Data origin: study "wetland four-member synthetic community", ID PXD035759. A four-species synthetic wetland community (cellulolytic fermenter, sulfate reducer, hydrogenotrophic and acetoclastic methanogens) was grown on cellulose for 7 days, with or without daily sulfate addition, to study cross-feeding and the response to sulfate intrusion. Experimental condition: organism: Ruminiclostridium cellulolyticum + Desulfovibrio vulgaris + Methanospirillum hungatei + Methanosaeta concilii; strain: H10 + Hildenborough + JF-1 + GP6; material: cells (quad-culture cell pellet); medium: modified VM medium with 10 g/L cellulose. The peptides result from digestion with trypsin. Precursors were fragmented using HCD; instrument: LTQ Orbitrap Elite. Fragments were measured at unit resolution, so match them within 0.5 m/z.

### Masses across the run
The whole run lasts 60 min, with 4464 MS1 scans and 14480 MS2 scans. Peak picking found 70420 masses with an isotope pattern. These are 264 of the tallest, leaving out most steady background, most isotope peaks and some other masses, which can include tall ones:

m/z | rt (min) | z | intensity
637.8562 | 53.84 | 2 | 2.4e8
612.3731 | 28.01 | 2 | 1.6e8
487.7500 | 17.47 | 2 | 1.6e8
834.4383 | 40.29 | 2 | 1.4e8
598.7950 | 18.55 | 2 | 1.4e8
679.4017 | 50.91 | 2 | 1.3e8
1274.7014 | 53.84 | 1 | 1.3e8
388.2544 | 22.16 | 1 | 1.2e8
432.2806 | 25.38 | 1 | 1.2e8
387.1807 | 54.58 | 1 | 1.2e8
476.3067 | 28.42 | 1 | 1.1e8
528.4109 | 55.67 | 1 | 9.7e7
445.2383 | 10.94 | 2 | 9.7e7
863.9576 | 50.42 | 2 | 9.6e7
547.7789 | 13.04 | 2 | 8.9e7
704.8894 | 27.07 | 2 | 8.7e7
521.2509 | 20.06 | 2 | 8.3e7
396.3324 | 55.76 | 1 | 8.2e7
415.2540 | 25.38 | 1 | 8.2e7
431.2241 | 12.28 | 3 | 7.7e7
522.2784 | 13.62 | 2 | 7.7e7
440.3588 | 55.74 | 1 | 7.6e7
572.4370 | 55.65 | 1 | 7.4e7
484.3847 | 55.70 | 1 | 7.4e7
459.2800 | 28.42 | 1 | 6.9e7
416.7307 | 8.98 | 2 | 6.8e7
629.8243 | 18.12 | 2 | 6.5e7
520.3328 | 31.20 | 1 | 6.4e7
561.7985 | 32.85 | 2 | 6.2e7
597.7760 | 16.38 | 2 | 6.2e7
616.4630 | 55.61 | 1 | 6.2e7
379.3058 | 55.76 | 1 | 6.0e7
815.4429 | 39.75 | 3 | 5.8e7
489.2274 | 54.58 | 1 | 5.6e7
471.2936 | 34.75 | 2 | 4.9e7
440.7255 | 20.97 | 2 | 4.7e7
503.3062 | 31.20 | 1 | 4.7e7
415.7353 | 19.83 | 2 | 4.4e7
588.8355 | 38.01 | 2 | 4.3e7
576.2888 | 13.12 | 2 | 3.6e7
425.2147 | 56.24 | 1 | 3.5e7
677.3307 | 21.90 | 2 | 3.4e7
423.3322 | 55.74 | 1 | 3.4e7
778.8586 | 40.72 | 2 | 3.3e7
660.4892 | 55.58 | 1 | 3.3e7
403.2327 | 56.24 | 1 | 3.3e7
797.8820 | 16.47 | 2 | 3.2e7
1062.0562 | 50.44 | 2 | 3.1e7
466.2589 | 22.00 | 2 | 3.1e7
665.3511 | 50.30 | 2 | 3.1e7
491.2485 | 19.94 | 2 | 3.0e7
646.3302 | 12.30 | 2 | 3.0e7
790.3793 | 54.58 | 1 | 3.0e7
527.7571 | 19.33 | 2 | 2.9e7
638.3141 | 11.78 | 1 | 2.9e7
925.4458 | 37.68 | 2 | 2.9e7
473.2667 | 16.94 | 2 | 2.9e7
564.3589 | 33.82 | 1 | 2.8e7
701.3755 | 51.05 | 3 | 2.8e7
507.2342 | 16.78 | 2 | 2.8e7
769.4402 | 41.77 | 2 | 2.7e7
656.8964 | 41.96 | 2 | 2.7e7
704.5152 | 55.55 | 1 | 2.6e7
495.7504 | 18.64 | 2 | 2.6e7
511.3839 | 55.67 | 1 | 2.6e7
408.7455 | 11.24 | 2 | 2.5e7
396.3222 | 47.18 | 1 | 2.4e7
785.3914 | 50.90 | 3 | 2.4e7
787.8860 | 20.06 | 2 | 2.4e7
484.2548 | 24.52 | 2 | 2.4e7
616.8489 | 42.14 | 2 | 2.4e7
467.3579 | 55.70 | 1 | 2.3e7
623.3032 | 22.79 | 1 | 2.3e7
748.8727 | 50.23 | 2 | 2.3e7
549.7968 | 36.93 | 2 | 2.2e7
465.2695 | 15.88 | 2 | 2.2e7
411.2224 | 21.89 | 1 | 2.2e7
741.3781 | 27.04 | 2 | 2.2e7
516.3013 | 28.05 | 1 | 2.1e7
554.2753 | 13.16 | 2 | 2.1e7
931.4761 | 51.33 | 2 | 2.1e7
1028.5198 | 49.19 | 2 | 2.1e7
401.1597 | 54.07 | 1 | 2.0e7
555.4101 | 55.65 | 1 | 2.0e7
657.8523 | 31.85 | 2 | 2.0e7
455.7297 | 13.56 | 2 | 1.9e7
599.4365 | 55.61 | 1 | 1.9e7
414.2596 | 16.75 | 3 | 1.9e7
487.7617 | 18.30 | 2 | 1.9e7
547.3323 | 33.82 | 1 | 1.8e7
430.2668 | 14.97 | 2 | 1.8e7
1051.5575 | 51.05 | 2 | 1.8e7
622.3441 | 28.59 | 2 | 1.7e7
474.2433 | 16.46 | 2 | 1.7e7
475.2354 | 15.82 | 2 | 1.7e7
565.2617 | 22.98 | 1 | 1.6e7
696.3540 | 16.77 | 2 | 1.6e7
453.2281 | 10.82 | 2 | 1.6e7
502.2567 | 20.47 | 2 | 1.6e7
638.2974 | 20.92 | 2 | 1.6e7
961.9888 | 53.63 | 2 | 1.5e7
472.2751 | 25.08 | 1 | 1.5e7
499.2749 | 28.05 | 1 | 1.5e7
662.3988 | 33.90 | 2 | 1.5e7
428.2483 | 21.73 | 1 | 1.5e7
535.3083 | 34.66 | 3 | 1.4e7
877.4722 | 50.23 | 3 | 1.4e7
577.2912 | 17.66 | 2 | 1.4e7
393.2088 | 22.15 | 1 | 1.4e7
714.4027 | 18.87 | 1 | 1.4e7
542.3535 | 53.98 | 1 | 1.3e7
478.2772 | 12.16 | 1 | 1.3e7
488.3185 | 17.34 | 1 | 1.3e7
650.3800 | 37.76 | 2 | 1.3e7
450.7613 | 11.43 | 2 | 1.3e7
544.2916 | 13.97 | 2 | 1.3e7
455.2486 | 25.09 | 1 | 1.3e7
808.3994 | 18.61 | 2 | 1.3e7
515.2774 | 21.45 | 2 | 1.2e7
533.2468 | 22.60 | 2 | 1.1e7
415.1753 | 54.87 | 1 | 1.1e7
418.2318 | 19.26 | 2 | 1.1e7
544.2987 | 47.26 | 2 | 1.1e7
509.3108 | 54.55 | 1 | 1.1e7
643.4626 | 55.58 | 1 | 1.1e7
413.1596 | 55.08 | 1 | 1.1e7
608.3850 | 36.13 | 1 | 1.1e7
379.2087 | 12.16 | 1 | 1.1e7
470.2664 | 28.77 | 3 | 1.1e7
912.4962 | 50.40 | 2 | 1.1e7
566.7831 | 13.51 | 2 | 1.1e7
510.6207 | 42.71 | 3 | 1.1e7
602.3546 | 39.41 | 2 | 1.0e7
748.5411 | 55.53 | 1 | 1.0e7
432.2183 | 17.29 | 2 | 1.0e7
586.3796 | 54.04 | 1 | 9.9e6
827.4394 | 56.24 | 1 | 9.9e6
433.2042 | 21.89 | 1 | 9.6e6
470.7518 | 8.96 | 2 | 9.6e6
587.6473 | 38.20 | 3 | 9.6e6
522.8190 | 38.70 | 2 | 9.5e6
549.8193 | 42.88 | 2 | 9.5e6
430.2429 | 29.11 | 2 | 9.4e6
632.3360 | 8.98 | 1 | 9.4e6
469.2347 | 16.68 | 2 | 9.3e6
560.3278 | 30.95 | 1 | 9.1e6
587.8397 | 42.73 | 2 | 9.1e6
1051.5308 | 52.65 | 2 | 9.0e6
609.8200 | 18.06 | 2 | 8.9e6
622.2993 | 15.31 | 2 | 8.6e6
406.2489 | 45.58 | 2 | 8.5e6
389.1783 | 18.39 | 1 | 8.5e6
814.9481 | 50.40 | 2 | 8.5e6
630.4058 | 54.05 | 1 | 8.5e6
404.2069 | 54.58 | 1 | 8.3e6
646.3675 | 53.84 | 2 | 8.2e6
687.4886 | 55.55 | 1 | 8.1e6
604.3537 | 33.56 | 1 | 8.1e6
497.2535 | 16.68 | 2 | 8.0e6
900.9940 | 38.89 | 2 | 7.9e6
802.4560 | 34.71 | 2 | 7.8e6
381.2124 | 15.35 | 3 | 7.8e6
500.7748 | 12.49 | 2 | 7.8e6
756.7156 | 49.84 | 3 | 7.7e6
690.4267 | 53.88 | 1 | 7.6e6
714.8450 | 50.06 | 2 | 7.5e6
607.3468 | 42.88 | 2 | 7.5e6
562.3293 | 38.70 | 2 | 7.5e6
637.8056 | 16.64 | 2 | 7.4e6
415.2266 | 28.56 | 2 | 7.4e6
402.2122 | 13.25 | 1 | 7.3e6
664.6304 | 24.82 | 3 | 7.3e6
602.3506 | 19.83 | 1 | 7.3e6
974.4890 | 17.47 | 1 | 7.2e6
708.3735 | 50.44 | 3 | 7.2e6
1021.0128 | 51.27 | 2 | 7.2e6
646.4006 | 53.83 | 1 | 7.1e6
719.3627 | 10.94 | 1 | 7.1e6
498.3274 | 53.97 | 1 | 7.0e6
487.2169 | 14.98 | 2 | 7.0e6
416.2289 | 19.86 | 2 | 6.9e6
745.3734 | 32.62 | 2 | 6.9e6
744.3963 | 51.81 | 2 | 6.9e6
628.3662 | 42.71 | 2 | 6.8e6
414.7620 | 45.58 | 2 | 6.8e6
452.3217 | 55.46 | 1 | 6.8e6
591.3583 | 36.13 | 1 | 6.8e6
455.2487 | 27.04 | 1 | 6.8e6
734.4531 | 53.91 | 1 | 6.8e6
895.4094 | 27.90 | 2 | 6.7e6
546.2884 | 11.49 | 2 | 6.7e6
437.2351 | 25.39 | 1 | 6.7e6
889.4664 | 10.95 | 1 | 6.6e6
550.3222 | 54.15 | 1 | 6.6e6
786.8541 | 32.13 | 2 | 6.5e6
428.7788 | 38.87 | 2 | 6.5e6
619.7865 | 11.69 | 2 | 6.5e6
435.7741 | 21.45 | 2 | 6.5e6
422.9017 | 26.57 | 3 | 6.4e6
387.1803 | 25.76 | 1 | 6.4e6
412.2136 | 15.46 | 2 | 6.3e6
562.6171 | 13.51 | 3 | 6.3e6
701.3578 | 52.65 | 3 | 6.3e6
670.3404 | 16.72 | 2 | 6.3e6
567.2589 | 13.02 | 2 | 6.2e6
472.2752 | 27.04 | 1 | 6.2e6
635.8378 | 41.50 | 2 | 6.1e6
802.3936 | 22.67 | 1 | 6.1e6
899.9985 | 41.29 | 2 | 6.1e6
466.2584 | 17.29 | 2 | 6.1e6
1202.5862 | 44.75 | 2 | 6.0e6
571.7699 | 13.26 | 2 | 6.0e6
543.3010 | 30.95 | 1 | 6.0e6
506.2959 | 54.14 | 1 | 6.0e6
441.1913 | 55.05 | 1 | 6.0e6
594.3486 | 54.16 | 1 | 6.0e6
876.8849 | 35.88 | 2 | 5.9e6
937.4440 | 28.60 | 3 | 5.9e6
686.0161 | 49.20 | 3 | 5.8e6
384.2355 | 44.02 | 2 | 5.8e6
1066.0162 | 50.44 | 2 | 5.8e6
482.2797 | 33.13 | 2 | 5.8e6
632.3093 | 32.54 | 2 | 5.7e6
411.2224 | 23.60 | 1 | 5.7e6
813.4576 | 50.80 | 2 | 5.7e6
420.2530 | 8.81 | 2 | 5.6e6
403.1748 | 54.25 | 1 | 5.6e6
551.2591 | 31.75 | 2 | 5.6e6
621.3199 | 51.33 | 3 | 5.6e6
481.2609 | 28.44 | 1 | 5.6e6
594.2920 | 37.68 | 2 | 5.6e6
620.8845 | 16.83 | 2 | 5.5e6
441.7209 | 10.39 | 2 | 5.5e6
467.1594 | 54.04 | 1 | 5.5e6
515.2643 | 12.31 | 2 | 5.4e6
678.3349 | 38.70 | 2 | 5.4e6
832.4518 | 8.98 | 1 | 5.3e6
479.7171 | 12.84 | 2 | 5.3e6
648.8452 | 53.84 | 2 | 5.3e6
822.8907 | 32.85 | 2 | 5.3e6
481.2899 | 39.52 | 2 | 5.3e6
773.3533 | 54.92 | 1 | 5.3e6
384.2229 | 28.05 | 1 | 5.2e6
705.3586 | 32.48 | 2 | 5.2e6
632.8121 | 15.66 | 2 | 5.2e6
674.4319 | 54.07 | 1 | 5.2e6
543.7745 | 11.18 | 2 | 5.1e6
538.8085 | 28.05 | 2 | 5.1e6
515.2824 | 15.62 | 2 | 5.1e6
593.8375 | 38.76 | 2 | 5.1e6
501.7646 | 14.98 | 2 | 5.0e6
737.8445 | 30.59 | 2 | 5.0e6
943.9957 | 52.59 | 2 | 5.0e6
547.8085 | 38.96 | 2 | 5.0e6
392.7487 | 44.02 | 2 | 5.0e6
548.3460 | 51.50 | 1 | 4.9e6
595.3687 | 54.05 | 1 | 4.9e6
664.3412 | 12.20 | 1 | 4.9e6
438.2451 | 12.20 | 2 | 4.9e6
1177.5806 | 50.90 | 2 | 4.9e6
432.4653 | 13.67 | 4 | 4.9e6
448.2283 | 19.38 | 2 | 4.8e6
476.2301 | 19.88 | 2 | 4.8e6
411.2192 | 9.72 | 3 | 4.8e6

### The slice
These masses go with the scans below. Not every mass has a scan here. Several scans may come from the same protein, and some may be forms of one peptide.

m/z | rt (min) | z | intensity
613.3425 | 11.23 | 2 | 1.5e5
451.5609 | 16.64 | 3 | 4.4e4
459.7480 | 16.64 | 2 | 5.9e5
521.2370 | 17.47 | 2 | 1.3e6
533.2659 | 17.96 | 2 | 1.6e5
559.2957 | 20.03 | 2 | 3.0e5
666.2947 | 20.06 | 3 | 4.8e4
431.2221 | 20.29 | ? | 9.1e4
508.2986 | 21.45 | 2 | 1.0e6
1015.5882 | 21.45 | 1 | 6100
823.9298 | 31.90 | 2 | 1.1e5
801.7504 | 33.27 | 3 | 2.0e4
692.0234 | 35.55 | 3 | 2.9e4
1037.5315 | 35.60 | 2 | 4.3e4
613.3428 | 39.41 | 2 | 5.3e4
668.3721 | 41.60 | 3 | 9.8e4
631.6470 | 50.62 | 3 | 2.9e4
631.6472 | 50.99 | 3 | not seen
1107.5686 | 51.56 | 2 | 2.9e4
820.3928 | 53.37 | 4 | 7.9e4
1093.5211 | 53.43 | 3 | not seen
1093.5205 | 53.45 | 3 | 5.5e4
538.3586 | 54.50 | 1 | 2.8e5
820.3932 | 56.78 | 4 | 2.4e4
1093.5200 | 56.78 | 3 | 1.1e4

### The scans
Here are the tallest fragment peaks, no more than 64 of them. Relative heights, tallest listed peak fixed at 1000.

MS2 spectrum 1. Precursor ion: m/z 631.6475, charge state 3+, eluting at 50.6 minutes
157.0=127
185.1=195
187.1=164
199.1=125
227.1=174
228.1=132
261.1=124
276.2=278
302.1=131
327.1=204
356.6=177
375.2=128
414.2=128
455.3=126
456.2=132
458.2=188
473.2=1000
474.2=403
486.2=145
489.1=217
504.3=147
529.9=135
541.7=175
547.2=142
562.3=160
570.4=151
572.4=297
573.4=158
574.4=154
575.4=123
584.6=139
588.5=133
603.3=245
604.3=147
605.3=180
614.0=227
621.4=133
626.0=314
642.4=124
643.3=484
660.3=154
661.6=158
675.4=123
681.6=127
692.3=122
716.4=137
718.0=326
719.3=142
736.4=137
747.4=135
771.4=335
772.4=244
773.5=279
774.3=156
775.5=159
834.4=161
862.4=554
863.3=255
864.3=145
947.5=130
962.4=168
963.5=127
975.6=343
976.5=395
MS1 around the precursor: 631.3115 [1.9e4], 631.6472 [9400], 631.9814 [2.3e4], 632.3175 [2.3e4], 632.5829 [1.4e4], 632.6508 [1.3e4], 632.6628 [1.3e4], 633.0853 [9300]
Assigned peaks:
473.2 y4
572.4 y5
643.3 y6
771.4 y7
414.2 b3
747.4 b6
862.4 b7
975.6 b8
661.6 b11++
456.2 y4-NH3
834.4 a7
474.2 y4 M+1
863.3 b7 M+1
Candidates, best first:
1. HYIFEGDIFQAVPSNR [0.99]
Source protein: Anthranilate synthase component 1 (trpE, B8I0U7)

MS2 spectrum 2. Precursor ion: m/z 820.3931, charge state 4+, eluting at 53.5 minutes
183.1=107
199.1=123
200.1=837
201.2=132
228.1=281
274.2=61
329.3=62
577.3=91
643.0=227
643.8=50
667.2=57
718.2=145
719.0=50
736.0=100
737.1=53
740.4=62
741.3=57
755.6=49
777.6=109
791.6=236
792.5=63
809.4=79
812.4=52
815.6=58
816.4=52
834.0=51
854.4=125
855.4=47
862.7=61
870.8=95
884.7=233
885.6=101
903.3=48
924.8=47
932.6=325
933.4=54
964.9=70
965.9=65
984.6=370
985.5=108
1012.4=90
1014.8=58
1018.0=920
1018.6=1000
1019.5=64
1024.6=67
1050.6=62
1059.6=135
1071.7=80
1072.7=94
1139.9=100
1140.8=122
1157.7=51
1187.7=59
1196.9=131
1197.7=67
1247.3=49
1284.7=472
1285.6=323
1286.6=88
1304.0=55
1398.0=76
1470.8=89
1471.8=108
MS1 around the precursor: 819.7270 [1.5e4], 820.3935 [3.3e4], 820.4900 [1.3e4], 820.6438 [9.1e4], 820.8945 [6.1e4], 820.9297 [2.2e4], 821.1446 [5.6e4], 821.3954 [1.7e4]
Assigned peaks:
274.2 y2
577.3 y5
740.4 y6
854.4 y7
1024.6 y9
1187.7 y10
1284.7 y11
643.0 y11++
1470.8 y12
736.0 y12++
1071.7 y18++
1139.9 y19++
1196.9 y20++
903.3 y23+++
1398.0 y24++
932.6 y24+++
984.6 y26+++
1018.0 y27+++
228.1 b2
329.3 b3
200.1 a2
855.4 y7 M+1
1285.6 y11 M+1
Candidates, best first:
1. NITGVSTDVLHGDSQHFWPYGLNYSSEVR [0.99]
Source protein: cellulase (Ccel_2530, B8I693)

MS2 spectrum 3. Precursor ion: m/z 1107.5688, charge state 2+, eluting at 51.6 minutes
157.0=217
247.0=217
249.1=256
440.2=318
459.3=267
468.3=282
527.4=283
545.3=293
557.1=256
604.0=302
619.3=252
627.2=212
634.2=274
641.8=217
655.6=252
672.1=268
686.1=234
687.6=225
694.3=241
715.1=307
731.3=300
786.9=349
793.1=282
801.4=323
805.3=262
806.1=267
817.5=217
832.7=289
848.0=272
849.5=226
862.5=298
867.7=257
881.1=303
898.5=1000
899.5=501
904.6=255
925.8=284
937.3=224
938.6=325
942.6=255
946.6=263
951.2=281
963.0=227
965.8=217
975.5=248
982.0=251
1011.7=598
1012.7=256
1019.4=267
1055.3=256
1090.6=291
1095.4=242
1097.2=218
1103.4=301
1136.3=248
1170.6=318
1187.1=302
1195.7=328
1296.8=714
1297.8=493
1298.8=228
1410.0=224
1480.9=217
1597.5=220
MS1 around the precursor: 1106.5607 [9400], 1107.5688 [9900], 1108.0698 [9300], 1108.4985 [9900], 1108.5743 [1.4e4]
Assigned peaks:
459.3 y5
801.4 y9
898.5 y10
1011.7 y11
1195.7 y13
1296.8 y14
1410.0 y15
1480.9 y16
619.3 b5
805.3 b7
1019.4 b9
1090.6 b10
899.5 y10 M+1
1012.7 y11 M+1
1297.8 y14 M+1
Candidates, best first:
1. DM[Oxidation]DQLDAITAILPAGTLSGAPK [0.90]
Source protein: Anthranilate synthase component 1 (trpE, B8I0U7)

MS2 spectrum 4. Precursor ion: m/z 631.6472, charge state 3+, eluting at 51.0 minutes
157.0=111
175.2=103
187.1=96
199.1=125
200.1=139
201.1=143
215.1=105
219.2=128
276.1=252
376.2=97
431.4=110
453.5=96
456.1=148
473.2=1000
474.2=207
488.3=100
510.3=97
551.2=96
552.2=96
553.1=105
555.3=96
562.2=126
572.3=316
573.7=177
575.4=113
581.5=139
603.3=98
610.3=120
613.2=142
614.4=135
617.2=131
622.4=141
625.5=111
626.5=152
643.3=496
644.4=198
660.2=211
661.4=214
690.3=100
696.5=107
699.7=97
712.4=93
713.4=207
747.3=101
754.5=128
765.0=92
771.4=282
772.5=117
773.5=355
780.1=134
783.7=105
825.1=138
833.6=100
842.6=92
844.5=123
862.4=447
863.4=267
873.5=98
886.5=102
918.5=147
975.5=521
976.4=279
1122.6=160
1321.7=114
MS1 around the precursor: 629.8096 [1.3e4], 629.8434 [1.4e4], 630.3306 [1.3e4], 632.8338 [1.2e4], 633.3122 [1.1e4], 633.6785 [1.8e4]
The same precursor as scan 1 and at about the same time. Shared peaks include scan 1's b6, b7, b8, b11++, y4, y5, y6 and y7.
Assigned peaks:
175.2 y1
376.2 y3
473.2 y4
572.3 y5
643.3 y6
771.4 y7
918.5 y8
690.3 b5
747.3 b6
862.4 b7
975.5 b8
488.3 b8++
1122.6 b9
1321.7 b11
661.4 b11++
555.3 y5-NH3
474.2 y4 M+1
644.4 y6 M+1
772.5 y7 M+1
863.4 b7 M+1
976.4 b8 M+1
Candidates, best first:
1. HYIFEGDIFQAVPSNR [0.99]
Source protein: Anthranilate synthase component 1 (trpE, B8I0U7)

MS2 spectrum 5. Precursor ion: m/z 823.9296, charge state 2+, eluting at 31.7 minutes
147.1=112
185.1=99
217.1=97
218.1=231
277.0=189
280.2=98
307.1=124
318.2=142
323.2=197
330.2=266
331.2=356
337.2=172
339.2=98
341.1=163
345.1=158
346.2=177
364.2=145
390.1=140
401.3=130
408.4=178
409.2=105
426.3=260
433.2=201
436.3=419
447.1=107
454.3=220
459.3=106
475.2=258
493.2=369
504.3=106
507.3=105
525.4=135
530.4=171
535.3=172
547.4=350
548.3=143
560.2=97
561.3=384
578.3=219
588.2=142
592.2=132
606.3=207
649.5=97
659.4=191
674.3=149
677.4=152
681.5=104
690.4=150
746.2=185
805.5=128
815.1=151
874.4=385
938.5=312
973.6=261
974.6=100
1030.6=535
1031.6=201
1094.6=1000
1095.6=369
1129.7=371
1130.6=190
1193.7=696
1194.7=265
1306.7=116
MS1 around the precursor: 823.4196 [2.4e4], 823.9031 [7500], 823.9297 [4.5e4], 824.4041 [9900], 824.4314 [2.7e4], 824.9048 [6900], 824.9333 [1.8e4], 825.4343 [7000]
Assigned peaks:
504.3 y4
690.4 y6
938.5 y8
1094.6 y10
1193.7 y11
1306.7 y12
746.2 y14++
341.1 b4
454.3 b5
323.2 b4-H2O
436.3 b5-H2O
535.3 b6-H2O
426.3 a5
525.4 a6
815.1 precursor-H2O++
1095.6 y10 M+1
1194.7 y11 M+1
Candidates, best first:
1. VGPSIVGVTM[Oxidation]SVQNSR [0.90]
Source protein: Peptidase S1 and S6 chymotrypsin/Hap (Ccel_2990, B8I8V2)

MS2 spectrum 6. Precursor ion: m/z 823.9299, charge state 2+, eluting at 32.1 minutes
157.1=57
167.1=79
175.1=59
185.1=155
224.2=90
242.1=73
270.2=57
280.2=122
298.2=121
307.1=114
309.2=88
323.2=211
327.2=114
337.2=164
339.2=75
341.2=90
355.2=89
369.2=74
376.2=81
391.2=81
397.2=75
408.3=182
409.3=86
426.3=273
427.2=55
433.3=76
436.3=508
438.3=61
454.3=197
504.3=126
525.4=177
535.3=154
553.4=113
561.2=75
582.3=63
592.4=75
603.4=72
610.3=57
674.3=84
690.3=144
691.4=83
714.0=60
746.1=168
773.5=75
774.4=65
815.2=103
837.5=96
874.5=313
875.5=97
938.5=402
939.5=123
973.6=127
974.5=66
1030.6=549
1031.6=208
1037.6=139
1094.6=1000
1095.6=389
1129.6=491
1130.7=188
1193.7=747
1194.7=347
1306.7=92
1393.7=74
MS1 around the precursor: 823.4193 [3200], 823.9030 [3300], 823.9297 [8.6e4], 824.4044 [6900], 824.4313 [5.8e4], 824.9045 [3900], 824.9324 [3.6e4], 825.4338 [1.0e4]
The same precursor as scan 5 and at about the same time. Recurring here: scan 5's b5, y4, y6, y8, y10, y11, y12 and y14++.
Assigned peaks:
175.1 y1
376.2 y3
504.3 y4
603.4 y5
690.3 y6
837.5 y7
938.5 y8
1037.6 y9
1094.6 y10
1193.7 y11
1306.7 y12
1393.7 y13
746.1 y14++
341.2 b4
454.3 b5
553.4 b6
610.3 b7
323.2 b4-H2O
436.3 b5-H2O
535.3 b6-H2O
592.4 b7-H2O
426.3 a5
525.4 a6
582.3 a7
815.2 precursor-H2O++
691.4 y6 M+1
939.5 y8 M+1
1095.6 y10 M+1
1194.7 y11 M+1
Candidates, best first:
1. VGPSIVGVTM[Oxidation]SVQNSR [0.99]
Source protein: Peptidase S1 and S6 chymotrypsin/Hap (Ccel_2990, B8I8V2)

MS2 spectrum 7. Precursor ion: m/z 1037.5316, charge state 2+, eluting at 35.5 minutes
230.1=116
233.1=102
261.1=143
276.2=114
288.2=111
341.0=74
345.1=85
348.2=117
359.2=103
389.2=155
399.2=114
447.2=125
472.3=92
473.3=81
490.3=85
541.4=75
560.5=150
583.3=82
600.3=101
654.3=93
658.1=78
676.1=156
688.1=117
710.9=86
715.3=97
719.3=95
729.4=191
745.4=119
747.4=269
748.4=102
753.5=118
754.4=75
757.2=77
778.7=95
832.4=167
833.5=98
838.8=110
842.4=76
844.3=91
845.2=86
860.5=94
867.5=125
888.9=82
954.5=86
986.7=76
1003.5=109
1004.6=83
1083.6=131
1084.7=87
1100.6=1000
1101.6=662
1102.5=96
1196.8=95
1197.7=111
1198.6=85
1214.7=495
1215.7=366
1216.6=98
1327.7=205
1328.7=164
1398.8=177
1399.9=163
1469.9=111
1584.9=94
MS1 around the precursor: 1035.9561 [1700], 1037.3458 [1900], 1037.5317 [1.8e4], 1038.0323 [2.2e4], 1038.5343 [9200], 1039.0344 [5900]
Assigned peaks:
348.2 y3
447.2 y4
745.4 y8
832.4 y9
1003.5 y11
1100.6 y12
1214.7 y13
1327.7 y14
1398.8 y15
1469.9 y16
1584.9 y17
261.1 b2
389.2 b3
490.3 b4
747.4 b7
860.5 b8
986.7 y11-NH3
1083.6 y12-NH3
472.3 b4-H2O
658.1 b6-H2O
729.4 b7-H2O
842.4 b8-H2O
233.1 a2
719.3 a7
748.4 b7 M+1
833.5 y9 M+1
1004.6 y11 M+1
1084.7 y12-NH3 M+1
1101.6 y12 M+1
1215.7 y13 M+1
1328.7 y14 M+1
1399.9 y15 M+1
Candidates, best first:
1. LFQTDAAINPGNSGGALVNSK [0.99]
Source protein: Peptidase S1 and S6 chymotrypsin/Hap (Ccel_2990, B8I8V2)

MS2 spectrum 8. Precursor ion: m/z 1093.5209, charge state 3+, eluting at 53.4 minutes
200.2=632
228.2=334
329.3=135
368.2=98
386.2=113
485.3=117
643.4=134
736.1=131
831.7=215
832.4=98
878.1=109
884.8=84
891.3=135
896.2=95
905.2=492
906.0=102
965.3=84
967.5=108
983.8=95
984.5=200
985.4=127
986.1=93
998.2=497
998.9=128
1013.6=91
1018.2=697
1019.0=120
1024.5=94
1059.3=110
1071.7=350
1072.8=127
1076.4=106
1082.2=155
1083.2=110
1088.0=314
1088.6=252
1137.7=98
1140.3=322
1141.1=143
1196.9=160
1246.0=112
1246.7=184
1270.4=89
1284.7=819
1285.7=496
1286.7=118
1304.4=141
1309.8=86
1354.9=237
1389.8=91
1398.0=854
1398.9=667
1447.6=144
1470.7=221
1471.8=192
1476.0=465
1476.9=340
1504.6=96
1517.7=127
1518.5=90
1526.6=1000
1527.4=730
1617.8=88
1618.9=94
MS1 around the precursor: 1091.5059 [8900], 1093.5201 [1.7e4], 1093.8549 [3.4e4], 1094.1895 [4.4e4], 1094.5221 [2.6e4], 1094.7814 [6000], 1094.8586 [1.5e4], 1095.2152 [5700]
Same neutral mass as scan 2, at another charge and at about the same time. Shared peaks include that scan's y12, y12++, y18++, y19++, y20++, y24++, y26+++ and y27+++.
Assigned peaks:
967.5 y8
1024.5 y9
1284.7 y11
1470.7 y12
736.1 y12++
1617.8 y13
878.1 y14++
1071.7 y18++
1140.3 y19++
1196.9 y20++
1246.0 y21++
1398.0 y24++
1447.6 y25++
965.3 y25+++
1476.0 y26++
984.5 y26+++
1526.6 y27++
1018.2 y27+++
228.2 b2
329.3 b3
386.2 b4
485.3 b5
1137.7 b11
1309.8 b13
831.7 b16++
905.2 b17++
998.2 b18++
1270.4 b23++
368.2 b4-H2O
200.2 a2
1088.0 precursor-H2O+++
1285.7 y11 M+1
1471.8 y12 M+1
1618.9 y13 M+1
Candidates, best first:
1. NITGVSTDVLHGDSQHFWPYGLNYSSEVR [0.99]
Source protein: cellulase (Ccel_2530, B8I693)

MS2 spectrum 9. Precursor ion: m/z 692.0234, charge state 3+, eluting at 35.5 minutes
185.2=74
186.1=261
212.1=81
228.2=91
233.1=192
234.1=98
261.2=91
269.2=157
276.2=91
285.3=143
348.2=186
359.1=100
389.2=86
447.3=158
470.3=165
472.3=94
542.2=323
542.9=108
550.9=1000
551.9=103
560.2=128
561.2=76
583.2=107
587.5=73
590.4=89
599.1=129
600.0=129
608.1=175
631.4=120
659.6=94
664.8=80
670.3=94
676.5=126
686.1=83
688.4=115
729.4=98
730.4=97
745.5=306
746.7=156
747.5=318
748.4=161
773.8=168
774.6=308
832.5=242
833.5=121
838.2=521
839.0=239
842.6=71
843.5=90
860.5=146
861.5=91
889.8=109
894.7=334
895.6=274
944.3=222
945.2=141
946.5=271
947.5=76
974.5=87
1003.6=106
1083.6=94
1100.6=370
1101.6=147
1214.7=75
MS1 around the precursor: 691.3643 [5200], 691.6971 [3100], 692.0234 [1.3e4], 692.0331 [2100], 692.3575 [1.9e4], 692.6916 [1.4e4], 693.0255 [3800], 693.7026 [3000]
Same neutral mass as scan 7, in a different charge state and at about the same time. Shared peaks include scan 7's b8, y3, y4, y8, y9, y11, y12 and y13.
Assigned peaks:
348.2 y3
447.3 y4
631.4 y6
688.4 y7
745.5 y8
832.5 y9
946.5 y10
1003.6 y11
1100.6 y12
550.9 y12++
1214.7 y13
608.1 y13++
261.2 b2
389.2 b3
676.5 b6
747.5 b7
860.5 b8
974.5 b9
1083.6 y12-NH3
472.3 b4-H2O
587.5 b5-H2O
729.4 b7-H2O
842.6 b8-H2O
233.1 a2
843.5 y18++ or b8-NH3
686.1 precursor-H2O+++
748.4 b7 M+1
833.5 y9 M+1
861.5 b8 M+1
947.5 y10 M+1
1101.6 y12 M+1
Candidates, best first:
1. LFQTDAAINPGNSGGALVNSK [0.99]
Source protein: Peptidase S1 and S6 chymotrypsin/Hap (Ccel_2990, B8I8V2)

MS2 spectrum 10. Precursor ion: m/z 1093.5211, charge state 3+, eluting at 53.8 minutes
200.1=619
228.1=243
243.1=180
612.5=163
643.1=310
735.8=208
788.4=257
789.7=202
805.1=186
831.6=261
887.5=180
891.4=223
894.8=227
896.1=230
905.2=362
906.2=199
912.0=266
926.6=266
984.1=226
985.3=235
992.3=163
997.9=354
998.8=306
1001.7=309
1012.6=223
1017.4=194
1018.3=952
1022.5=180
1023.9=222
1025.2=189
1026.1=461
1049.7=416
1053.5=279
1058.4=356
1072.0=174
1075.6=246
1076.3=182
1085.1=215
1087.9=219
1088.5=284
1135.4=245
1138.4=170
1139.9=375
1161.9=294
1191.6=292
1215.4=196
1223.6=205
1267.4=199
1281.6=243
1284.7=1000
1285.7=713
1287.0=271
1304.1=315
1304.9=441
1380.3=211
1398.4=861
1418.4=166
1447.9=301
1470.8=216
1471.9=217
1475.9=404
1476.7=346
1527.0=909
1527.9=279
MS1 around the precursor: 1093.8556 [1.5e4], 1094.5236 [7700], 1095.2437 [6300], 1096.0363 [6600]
The same precursor as scan 8 and at about the same time. Shared peaks include scan 8's b18++, y11, y12, y12++, y19++, y26++, y26+++ and y27+++.
Assigned peaks:
1284.7 y11
643.1 y11++
1470.8 y12
735.8 y12++
985.3 y16++
1139.9 y19++
1304.1 y22++
1475.9 y26++
984.1 y26+++
1018.3 y27+++
228.1 b2
788.4 b8
887.5 b9
831.6 b16++
905.2 b17++
997.9 b18++
200.1 a2
1281.6 a13
1087.9 precursor-H2O+++
1285.7 y11 M+1
1471.9 y12 M+1
Candidates, best first:
1. NITGVSTDVLHGDSQHFWPYGLNYSSEVR [0.90]
Source protein: cellulase (Ccel_2530, B8I693)

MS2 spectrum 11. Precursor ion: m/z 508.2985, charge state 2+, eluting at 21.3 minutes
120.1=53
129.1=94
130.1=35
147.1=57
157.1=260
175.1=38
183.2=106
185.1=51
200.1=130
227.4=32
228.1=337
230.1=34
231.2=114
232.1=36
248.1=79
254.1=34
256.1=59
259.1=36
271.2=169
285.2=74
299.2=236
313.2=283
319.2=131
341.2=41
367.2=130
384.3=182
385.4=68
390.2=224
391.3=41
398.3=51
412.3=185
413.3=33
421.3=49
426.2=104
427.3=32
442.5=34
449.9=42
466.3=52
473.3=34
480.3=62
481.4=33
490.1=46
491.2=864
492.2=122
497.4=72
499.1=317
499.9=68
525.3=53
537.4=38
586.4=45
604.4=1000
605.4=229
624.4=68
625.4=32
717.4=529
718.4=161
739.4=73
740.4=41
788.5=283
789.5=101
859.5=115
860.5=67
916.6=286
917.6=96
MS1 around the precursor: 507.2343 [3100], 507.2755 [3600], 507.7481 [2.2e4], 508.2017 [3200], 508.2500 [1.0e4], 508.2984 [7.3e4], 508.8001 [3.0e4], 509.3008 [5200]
Assigned peaks:
175.1 y1
319.2 y3
390.2 y4
491.2 y5
604.4 y6
717.4 y7
788.5 y8
859.5 y9
916.6 y10
157.1 b2
228.1 b3
299.2 b4
412.3 b5
525.3 b6
473.3 y5-H2O
586.4 y6-H2O
129.1 a2
200.1 a3
271.2 a4
384.3 a5
497.4 a6
499.1 precursor-H2O++
391.3 y4 M+1
413.3 b5 M+1
492.2 y5 M+1
605.4 y6 M+1
718.4 y7 M+1
789.5 y8 M+1
860.5 y9 M+1
917.6 y10 M+1
Candidates, best first:
1. VGAALLTASGR [0.99]
Source protein: Cytidine deaminase (Ccel_0578, B8I735)

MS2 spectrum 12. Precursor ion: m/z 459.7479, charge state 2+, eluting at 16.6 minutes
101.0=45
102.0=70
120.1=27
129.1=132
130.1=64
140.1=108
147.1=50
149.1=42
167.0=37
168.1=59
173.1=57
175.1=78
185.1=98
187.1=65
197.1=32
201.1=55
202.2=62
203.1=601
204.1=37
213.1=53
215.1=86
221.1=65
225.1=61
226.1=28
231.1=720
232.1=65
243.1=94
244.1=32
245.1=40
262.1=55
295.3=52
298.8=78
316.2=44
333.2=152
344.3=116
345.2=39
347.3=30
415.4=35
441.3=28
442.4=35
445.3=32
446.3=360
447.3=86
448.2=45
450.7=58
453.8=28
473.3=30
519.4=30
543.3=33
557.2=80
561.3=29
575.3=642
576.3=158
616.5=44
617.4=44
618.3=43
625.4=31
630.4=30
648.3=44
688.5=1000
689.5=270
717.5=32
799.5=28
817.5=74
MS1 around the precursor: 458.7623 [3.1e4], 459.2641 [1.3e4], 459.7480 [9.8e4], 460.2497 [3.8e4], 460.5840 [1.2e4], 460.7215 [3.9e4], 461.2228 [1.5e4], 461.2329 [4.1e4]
Assigned peaks:
175.1 y1
262.1 y2
333.2 y3
446.3 y4
575.3 y5
688.5 y6
817.5 y7
231.1 b2
344.3 b3
473.3 b4
799.5 y7-H2O
213.1 b2-H2O
203.1 a2
447.3 y4 M+1
576.3 y5 M+1
689.5 y6 M+1
Candidates, best first:
1. TEIELASR [0.99]
Source protein: Cytidine deaminase (Ccel_0578, B8I735)

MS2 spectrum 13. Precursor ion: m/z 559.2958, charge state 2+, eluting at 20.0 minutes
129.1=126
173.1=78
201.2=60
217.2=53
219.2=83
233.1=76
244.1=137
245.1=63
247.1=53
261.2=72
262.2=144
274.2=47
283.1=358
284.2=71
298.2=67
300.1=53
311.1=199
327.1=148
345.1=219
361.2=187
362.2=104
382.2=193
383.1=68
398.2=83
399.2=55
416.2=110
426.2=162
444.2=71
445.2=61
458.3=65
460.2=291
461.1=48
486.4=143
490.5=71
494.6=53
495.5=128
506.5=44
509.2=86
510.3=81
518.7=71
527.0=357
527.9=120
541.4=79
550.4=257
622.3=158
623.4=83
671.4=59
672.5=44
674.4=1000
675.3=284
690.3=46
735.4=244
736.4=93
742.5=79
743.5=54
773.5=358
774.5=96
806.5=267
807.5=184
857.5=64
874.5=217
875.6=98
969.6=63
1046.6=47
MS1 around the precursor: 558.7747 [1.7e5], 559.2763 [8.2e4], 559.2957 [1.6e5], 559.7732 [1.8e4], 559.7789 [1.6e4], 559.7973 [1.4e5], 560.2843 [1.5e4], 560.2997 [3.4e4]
Assigned peaks:
262.2 y2
361.2 y3
460.2 y4
674.4 y6
773.5 y7
874.5 y8
495.5 y9++
1046.6 y10
129.1 b2
244.1 b3
345.1 b4
444.2 b5
857.5 y8-NH3
486.4 y9-H2O++
327.1 b4-H2O
426.2 b5-H2O
416.2 a5
550.4 precursor-H2O++
461.1 y4 M+1
675.3 y6 M+1
774.5 y7 M+1
875.6 y8 M+1
Candidates, best first:
1. AGDTVDVVVSR [0.99]
Source protein: Peptidase S1 and S6 chymotrypsin/Hap (Ccel_2990, B8I8V2)

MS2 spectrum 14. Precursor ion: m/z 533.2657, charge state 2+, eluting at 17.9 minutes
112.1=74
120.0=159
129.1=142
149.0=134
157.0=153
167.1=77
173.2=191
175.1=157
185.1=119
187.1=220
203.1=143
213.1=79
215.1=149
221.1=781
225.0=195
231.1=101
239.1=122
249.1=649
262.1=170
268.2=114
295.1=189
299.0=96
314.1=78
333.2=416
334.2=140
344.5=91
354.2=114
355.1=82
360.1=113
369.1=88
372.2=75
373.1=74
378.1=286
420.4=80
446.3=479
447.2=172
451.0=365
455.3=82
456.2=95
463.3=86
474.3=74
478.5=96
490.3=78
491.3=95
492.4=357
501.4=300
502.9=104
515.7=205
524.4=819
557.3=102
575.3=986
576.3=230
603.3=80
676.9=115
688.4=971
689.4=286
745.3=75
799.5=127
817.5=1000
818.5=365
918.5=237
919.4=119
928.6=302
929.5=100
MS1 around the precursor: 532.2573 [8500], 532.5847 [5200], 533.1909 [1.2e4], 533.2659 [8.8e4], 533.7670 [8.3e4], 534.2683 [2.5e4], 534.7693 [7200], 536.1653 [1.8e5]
Compared with scan 12, the neutral mass is about 147.04 Da heavier. Recurring here: scan 12's y1, y2, y3, y4, y5, y6 and y7. Moved by the same mass: that scan's b2 to 378.1 (b3 here), b3 to 491.3 (b4 here).
Assigned peaks:
175.1 y1
262.1 y2
333.2 y3
446.3 y4
575.3 y5
688.4 y6
817.5 y7
918.5 y8
249.1 b2
378.1 b3
491.3 b4
157.0 y1-H2O
557.3 y5-H2O
799.5 y7-H2O
231.1 b2-H2O
360.1 b3-H2O
474.3 b4-NH3
120.0 a1
221.1 a2
524.4 precursor-H2O++
447.2 y4 M+1
576.3 y5 M+1
689.4 y6 M+1
818.5 y7 M+1
919.4 y8 M+1
Candidates, best first:
1. M[Oxidation]TEIELASR [0.99]
Source protein: Cytidine deaminase (Ccel_0578, B8I735)

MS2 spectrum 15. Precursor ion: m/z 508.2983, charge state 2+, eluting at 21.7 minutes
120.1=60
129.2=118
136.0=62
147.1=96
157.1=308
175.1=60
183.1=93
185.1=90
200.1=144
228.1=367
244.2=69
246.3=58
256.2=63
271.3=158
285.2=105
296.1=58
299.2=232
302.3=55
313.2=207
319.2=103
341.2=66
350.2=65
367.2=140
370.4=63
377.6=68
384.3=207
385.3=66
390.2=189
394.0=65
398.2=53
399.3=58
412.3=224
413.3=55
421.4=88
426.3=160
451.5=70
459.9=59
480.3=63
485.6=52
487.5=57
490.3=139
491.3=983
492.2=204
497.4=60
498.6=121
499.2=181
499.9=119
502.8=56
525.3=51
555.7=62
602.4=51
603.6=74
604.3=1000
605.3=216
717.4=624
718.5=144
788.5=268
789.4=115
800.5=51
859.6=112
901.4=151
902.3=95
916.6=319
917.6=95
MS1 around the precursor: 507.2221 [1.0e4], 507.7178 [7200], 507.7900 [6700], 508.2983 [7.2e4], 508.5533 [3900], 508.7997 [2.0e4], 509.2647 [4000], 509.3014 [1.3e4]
Same precursor as scan 11 and at about the same time. Shared peaks include that scan's y3, y4, y5, y6, y7, y8, y9 and y10.
Assigned peaks:
175.1 y1
319.2 y3
390.2 y4
491.3 y5
246.3 y5++
604.3 y6
717.4 y7
788.5 y8
859.6 y9
916.6 y10
157.1 b2
228.1 b3
299.2 b4
412.3 b5
525.3 b6
302.3 y3-NH3
129.2 a2
200.1 a3
271.3 a4
384.3 a5
497.4 a6
499.2 precursor-H2O++
413.3 b5 M+1
492.2 y5 M+1
605.3 y6 M+1
718.5 y7 M+1
789.4 y8 M+1
917.6 y10 M+1
Candidates, best first:
1. VGAALLTASGR [0.99]
Source protein: Cytidine deaminase (Ccel_0578, B8I735)

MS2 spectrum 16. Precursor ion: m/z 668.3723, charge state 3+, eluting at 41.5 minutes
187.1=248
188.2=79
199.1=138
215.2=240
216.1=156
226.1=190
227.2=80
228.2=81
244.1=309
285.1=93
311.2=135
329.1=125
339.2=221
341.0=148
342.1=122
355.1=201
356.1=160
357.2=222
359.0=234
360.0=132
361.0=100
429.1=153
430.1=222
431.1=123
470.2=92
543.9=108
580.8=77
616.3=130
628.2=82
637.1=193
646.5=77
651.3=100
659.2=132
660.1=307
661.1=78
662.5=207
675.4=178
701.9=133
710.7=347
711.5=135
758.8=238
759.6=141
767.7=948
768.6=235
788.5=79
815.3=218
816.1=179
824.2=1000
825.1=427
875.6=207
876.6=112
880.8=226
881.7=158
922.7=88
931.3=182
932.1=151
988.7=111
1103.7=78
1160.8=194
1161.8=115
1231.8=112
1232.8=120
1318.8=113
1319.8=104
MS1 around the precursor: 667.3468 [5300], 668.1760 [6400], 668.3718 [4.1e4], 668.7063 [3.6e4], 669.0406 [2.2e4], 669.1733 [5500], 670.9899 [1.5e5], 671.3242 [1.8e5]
Assigned peaks:
675.4 y6
788.5 y7
875.6 y8
988.7 y9
1103.7 y10
1160.8 y11
580.8 y11++
1231.8 y12
616.3 y12++
1318.8 y13
660.1 y13++
710.7 y14++
767.7 y15++
824.2 y16++
880.8 y17++
931.3 y18++
244.1 b3
357.2 b4
470.2 b5
226.1 b3-H2O
339.2 b4-H2O
662.5 precursor-H2O+++
876.6 y8 M+1
1161.8 y11 M+1
1319.8 y13 M+1
Candidates, best first:
1. AATLLNTSAGDLSISEIAKK [0.99]
Source protein: Peptidase S1 and S6 chymotrypsin/Hap (Ccel_2990, B8I8V2)

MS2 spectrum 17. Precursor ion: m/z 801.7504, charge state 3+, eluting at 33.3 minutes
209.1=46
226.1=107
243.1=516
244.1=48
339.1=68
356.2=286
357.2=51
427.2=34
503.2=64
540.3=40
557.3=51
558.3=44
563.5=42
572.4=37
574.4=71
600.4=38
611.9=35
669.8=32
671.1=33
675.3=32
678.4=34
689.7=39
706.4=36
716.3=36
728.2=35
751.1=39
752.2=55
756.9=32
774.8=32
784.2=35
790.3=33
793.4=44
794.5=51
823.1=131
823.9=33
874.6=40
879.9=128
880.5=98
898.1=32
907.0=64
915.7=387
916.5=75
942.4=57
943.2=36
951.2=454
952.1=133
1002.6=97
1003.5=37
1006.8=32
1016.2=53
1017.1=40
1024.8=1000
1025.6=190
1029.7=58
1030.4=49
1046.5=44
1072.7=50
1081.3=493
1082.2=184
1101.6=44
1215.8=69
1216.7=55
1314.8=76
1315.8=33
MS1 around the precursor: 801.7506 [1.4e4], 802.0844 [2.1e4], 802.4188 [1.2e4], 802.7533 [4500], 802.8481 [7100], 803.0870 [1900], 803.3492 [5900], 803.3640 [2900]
Assigned peaks:
874.6 y8
1002.6 y9
1101.6 y10
1215.8 y11
1314.8 y12
751.1 y14++
794.5 y15++
823.1 y16++
879.9 y17++
951.2 y19++
1024.8 y20++
1081.3 y21++
243.1 b2
356.2 b3
503.2 b4
226.1 b2-NH3
915.7 y18++ or b18++
357.2 b3 M+1
1003.5 y9 M+1
1216.7 y11 M+1
1315.8 y12 M+1
Candidates, best first:
1. NQIFAANGSSVVNVQADNTGRLK [0.99]
Source protein: DUF6385 domain-containing protein (Ccel_3404, B8I1Q7)

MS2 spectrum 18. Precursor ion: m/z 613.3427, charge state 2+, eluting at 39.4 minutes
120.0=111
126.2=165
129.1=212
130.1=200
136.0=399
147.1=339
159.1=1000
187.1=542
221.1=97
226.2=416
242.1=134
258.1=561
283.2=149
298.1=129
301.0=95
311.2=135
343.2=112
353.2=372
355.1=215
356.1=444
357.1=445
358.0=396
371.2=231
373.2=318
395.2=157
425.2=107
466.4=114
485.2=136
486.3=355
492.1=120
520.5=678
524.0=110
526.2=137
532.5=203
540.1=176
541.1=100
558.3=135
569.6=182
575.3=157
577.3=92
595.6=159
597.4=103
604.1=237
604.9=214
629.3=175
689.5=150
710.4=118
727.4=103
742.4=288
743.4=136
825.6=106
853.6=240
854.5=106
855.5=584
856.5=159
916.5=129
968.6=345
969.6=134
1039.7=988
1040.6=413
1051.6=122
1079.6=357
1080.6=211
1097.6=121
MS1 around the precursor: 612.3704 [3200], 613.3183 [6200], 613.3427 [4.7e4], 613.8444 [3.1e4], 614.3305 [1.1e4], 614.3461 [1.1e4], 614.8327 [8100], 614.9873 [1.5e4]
Assigned peaks:
147.1 y1
558.3 y5
855.5 y8
968.6 y9
1097.6 y10
258.1 b2
371.2 b3
1079.6 b10
129.1 y1-H2O
353.2 b3-H2O
343.2 a3
1051.6 a10
856.5 y8 M+1
969.6 y9 M+1
1080.6 b10 M+1
Candidates, best first:
1. QEIPAEKPVSK [0.90]
Source protein: Anthranilate synthase component 1 (trpE, B8I0U7)

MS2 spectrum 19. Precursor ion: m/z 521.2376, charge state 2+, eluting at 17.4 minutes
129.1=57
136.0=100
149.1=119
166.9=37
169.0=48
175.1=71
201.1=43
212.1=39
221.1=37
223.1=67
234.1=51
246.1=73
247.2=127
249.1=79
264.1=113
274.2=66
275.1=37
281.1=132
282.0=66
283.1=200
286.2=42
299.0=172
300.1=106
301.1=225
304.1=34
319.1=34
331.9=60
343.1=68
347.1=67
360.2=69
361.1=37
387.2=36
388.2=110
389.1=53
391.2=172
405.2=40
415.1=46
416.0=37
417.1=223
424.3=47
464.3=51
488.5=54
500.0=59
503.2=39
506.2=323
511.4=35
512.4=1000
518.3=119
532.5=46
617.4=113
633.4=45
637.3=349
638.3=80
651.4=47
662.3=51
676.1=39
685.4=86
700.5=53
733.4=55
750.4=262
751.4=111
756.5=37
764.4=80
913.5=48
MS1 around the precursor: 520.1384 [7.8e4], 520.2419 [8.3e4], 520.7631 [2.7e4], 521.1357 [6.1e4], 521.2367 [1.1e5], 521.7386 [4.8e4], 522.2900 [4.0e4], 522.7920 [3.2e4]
Assigned peaks:
175.1 y1
304.1 y2
391.2 y3
506.2 y4
637.3 y5
319.1 y5++
750.4 y6
913.5 y7
405.2 b3
651.4 b5
286.2 y2-H2O
733.4 y6-NH3
274.2 b2-H2O
387.2 b3-H2O
388.2 b3-NH3
518.3 b4-H2O
633.4 b5-H2O
264.1 a2
512.4 precursor-H2O++
136.0 imm(Y)
638.3 y5 M+1
751.4 y6 M+1
Candidates, best first:
1. QYLMDSER [0.99]
Source protein: cellulase (Ccel_2530, B8I693)

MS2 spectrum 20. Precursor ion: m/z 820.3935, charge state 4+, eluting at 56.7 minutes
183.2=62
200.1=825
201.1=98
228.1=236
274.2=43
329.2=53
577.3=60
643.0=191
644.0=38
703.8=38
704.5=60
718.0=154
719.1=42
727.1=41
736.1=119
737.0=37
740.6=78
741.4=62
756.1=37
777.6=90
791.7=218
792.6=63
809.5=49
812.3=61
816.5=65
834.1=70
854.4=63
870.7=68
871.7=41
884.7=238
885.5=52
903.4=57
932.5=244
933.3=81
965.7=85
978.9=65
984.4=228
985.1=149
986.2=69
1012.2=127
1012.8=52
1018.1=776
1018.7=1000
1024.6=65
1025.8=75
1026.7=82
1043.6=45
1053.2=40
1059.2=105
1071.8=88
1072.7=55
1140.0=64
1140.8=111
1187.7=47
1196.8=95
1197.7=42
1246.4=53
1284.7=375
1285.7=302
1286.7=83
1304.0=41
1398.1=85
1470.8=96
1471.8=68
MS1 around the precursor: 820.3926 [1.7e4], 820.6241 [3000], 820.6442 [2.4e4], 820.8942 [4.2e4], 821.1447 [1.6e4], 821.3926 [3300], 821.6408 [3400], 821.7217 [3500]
Same precursor as scan 2, but 3 min later. The peaks in common include scan 2's y12++, y18++, y19++, y20++, y24++, y24+++, y26+++ and y27+++.
Assigned peaks:
274.2 y2
577.3 y5
740.6 y6
854.4 y7
1024.6 y9
1284.7 y11
643.0 y11++
1470.8 y12
736.1 y12++
1071.8 y18++
1140.0 y19++
1196.8 y20++
1246.4 y21++
1304.0 y22++
1398.1 y24++
932.5 y24+++
984.4 y26+++
1018.1 y27+++
228.1 b2
329.2 b3
200.1 a2
1285.7 y11 M+1
1471.8 y12 M+1
Candidates, best first:
1. NITGVSTDVLHGDSQHFWPYGLNYSSEVR [0.99]
Source protein: cellulase (Ccel_2530, B8I693)

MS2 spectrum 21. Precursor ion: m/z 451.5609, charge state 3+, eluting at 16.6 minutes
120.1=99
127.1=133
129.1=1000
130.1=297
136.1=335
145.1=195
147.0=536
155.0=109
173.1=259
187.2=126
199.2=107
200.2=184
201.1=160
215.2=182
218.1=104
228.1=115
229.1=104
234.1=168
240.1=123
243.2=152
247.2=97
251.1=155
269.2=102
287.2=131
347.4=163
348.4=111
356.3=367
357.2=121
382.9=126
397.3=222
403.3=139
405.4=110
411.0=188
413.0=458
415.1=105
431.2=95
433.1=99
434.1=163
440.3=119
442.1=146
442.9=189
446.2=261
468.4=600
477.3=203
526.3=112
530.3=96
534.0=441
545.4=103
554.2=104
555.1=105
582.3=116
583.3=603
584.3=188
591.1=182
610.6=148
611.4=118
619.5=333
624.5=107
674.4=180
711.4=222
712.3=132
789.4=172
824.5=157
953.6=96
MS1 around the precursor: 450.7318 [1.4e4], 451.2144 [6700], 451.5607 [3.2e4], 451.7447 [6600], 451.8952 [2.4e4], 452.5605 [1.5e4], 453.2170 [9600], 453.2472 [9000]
Assigned peaks:
147.0 y1
234.1 y2
397.3 y3
199.2 y3++
526.3 y4
583.3 y5
711.4 y6
356.3 y6++
824.5 y7
413.0 y7++
953.6 y8
477.3 y8++
534.0 y9++
591.1 y10++
619.5 y11++
173.1 b2
287.2 b3
129.1 y1-H2O
468.4 y8-H2O++
155.0 b2-H2O
405.4 b8-H2O++
145.1 a2
136.1 imm(Y)
584.3 y5 M+1
712.3 y6 M+1
Candidates, best first:
1. DGNLEIKGEYSK [0.99]
Source protein: Anthranilate synthase component 1 (trpE, B8I0U7)

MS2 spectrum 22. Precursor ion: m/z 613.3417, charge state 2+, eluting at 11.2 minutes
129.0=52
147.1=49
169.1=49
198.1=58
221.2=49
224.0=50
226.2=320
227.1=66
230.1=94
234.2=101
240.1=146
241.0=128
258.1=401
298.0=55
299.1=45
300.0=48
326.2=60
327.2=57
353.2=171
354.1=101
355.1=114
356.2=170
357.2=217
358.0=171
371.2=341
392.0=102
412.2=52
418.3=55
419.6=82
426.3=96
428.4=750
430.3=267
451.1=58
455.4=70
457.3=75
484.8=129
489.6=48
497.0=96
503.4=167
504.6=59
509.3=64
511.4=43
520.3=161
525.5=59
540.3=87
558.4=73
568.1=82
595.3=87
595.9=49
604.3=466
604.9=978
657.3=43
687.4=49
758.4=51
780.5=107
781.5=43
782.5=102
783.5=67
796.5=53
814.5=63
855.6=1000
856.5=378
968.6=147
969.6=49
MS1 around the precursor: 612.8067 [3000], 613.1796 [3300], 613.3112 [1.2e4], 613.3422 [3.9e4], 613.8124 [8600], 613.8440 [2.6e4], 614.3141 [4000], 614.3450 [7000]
Same precursor as scan 18, but 28 min earlier. Shared peaks include that scan's b2, b3, y1, y5, y8 and y9.
Assigned peaks:
147.1 y1
234.2 y2
430.3 y4
558.4 y5
687.4 y6
758.4 y7
855.6 y8
428.4 y8++
968.6 y9
484.8 y9++
258.1 b2
371.2 b3
796.5 b7
497.0 b9++
129.0 y1-H2O
412.2 y4-H2O
240.1 b2-H2O
353.2 b3-H2O
230.1 a2
604.3 precursor-H2O++
856.5 y8 M+1
969.6 y9 M+1
Candidates, best first:
1. QEIPAEKPVSK [0.99]
Source protein: Anthranilate synthase component 1 (trpE, B8I0U7)

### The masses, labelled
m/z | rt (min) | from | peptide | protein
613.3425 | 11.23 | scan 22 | QEIPAEKPVSK | trpE
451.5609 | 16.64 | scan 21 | DGNLEIKGEYSK | trpE
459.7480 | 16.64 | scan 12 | TEIELASR | Cytidine deaminase (B8I735)
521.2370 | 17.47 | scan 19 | QYLMDSER | cellulase (B8I693)
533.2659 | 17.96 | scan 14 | M[Oxidation]TEIELASR | Cytidine deaminase (B8I735)
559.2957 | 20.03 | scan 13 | AGDTVDVVVSR | Peptidase S1 and S6 chymotrypsin/Hap (B8I8V2)
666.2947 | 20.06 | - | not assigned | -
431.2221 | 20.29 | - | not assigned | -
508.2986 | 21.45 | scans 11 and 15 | VGAALLTASGR | Cytidine deaminase (B8I735)
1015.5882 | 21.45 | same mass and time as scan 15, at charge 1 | VGAALLTASGR | Cytidine deaminase (B8I735)
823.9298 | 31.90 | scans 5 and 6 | VGPSIVGVTM[Oxidation]SVQNSR | Peptidase S1 and S6 chymotrypsin/Hap (B8I8V2)
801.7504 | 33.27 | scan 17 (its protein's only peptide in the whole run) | NQIFAANGSSVVNVQADNTGRLK | DUF6385 domain-containing protein (B8I1Q7) (rests on one peptide)
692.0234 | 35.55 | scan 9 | LFQTDAAINPGNSGGALVNSK | Peptidase S1 and S6 chymotrypsin/Hap (B8I8V2)
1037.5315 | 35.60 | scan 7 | LFQTDAAINPGNSGGALVNSK | Peptidase S1 and S6 chymotrypsin/Hap (B8I8V2)
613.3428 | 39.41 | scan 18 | QEIPAEKPVSK | trpE
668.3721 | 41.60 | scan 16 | AATLLNTSAGDLSISEIAKK | Peptidase S1 and S6 chymotrypsin/Hap (B8I8V2)
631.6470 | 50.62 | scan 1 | HYIFEGDIFQAVPSNR | trpE
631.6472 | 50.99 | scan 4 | HYIFEGDIFQAVPSNR | trpE
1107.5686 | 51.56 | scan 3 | DM[Oxidation]DQLDAITAILPAGTLSGAPK | trpE
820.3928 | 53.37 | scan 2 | NITGVSTDVLHGDSQHFWPYGLNYSSEVR | cellulase (B8I693)
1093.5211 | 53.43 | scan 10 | NITGVSTDVLHGDSQHFWPYGLNYSSEVR | cellulase (B8I693)
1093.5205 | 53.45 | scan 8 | NITGVSTDVLHGDSQHFWPYGLNYSSEVR | cellulase (B8I693)
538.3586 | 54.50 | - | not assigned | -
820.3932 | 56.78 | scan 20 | NITGVSTDVLHGDSQHFWPYGLNYSSEVR | cellulase (B8I693)
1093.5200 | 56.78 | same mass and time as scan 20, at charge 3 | NITGVSTDVLHGDSQHFWPYGLNYSSEVR | cellulase (B8I693)

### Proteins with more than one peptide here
- Scans 1, 3, 4, 18, 21 and 22: 4 peptides of Anthranilate synthase component 1 (trpE, B8I0U7). These scans cover residues 76-87, 198-208, 231-246 and 380-401 of its 488 residues.
- Scans 2, 8, 10, 19 and 20: 2 peptides of cellulase (Ccel_2530, B8I693). These scans cover residues 57-64 and 364-392 of its 412 residues.
- Scans 5, 6, 7, 9, 13 and 16: 4 peptides of Peptidase S1 and S6 chymotrypsin/Hap (Ccel_2990, B8I8V2). These scans cover residues 99-134, 269-289 and 402-412 of its 428 residues.
- Scans 11, 12, 14 and 15: 3 peptides of Cytidine deaminase (Ccel_0578, B8I735). These scans cover residues 1-9 and 26-36 of its 129 residues.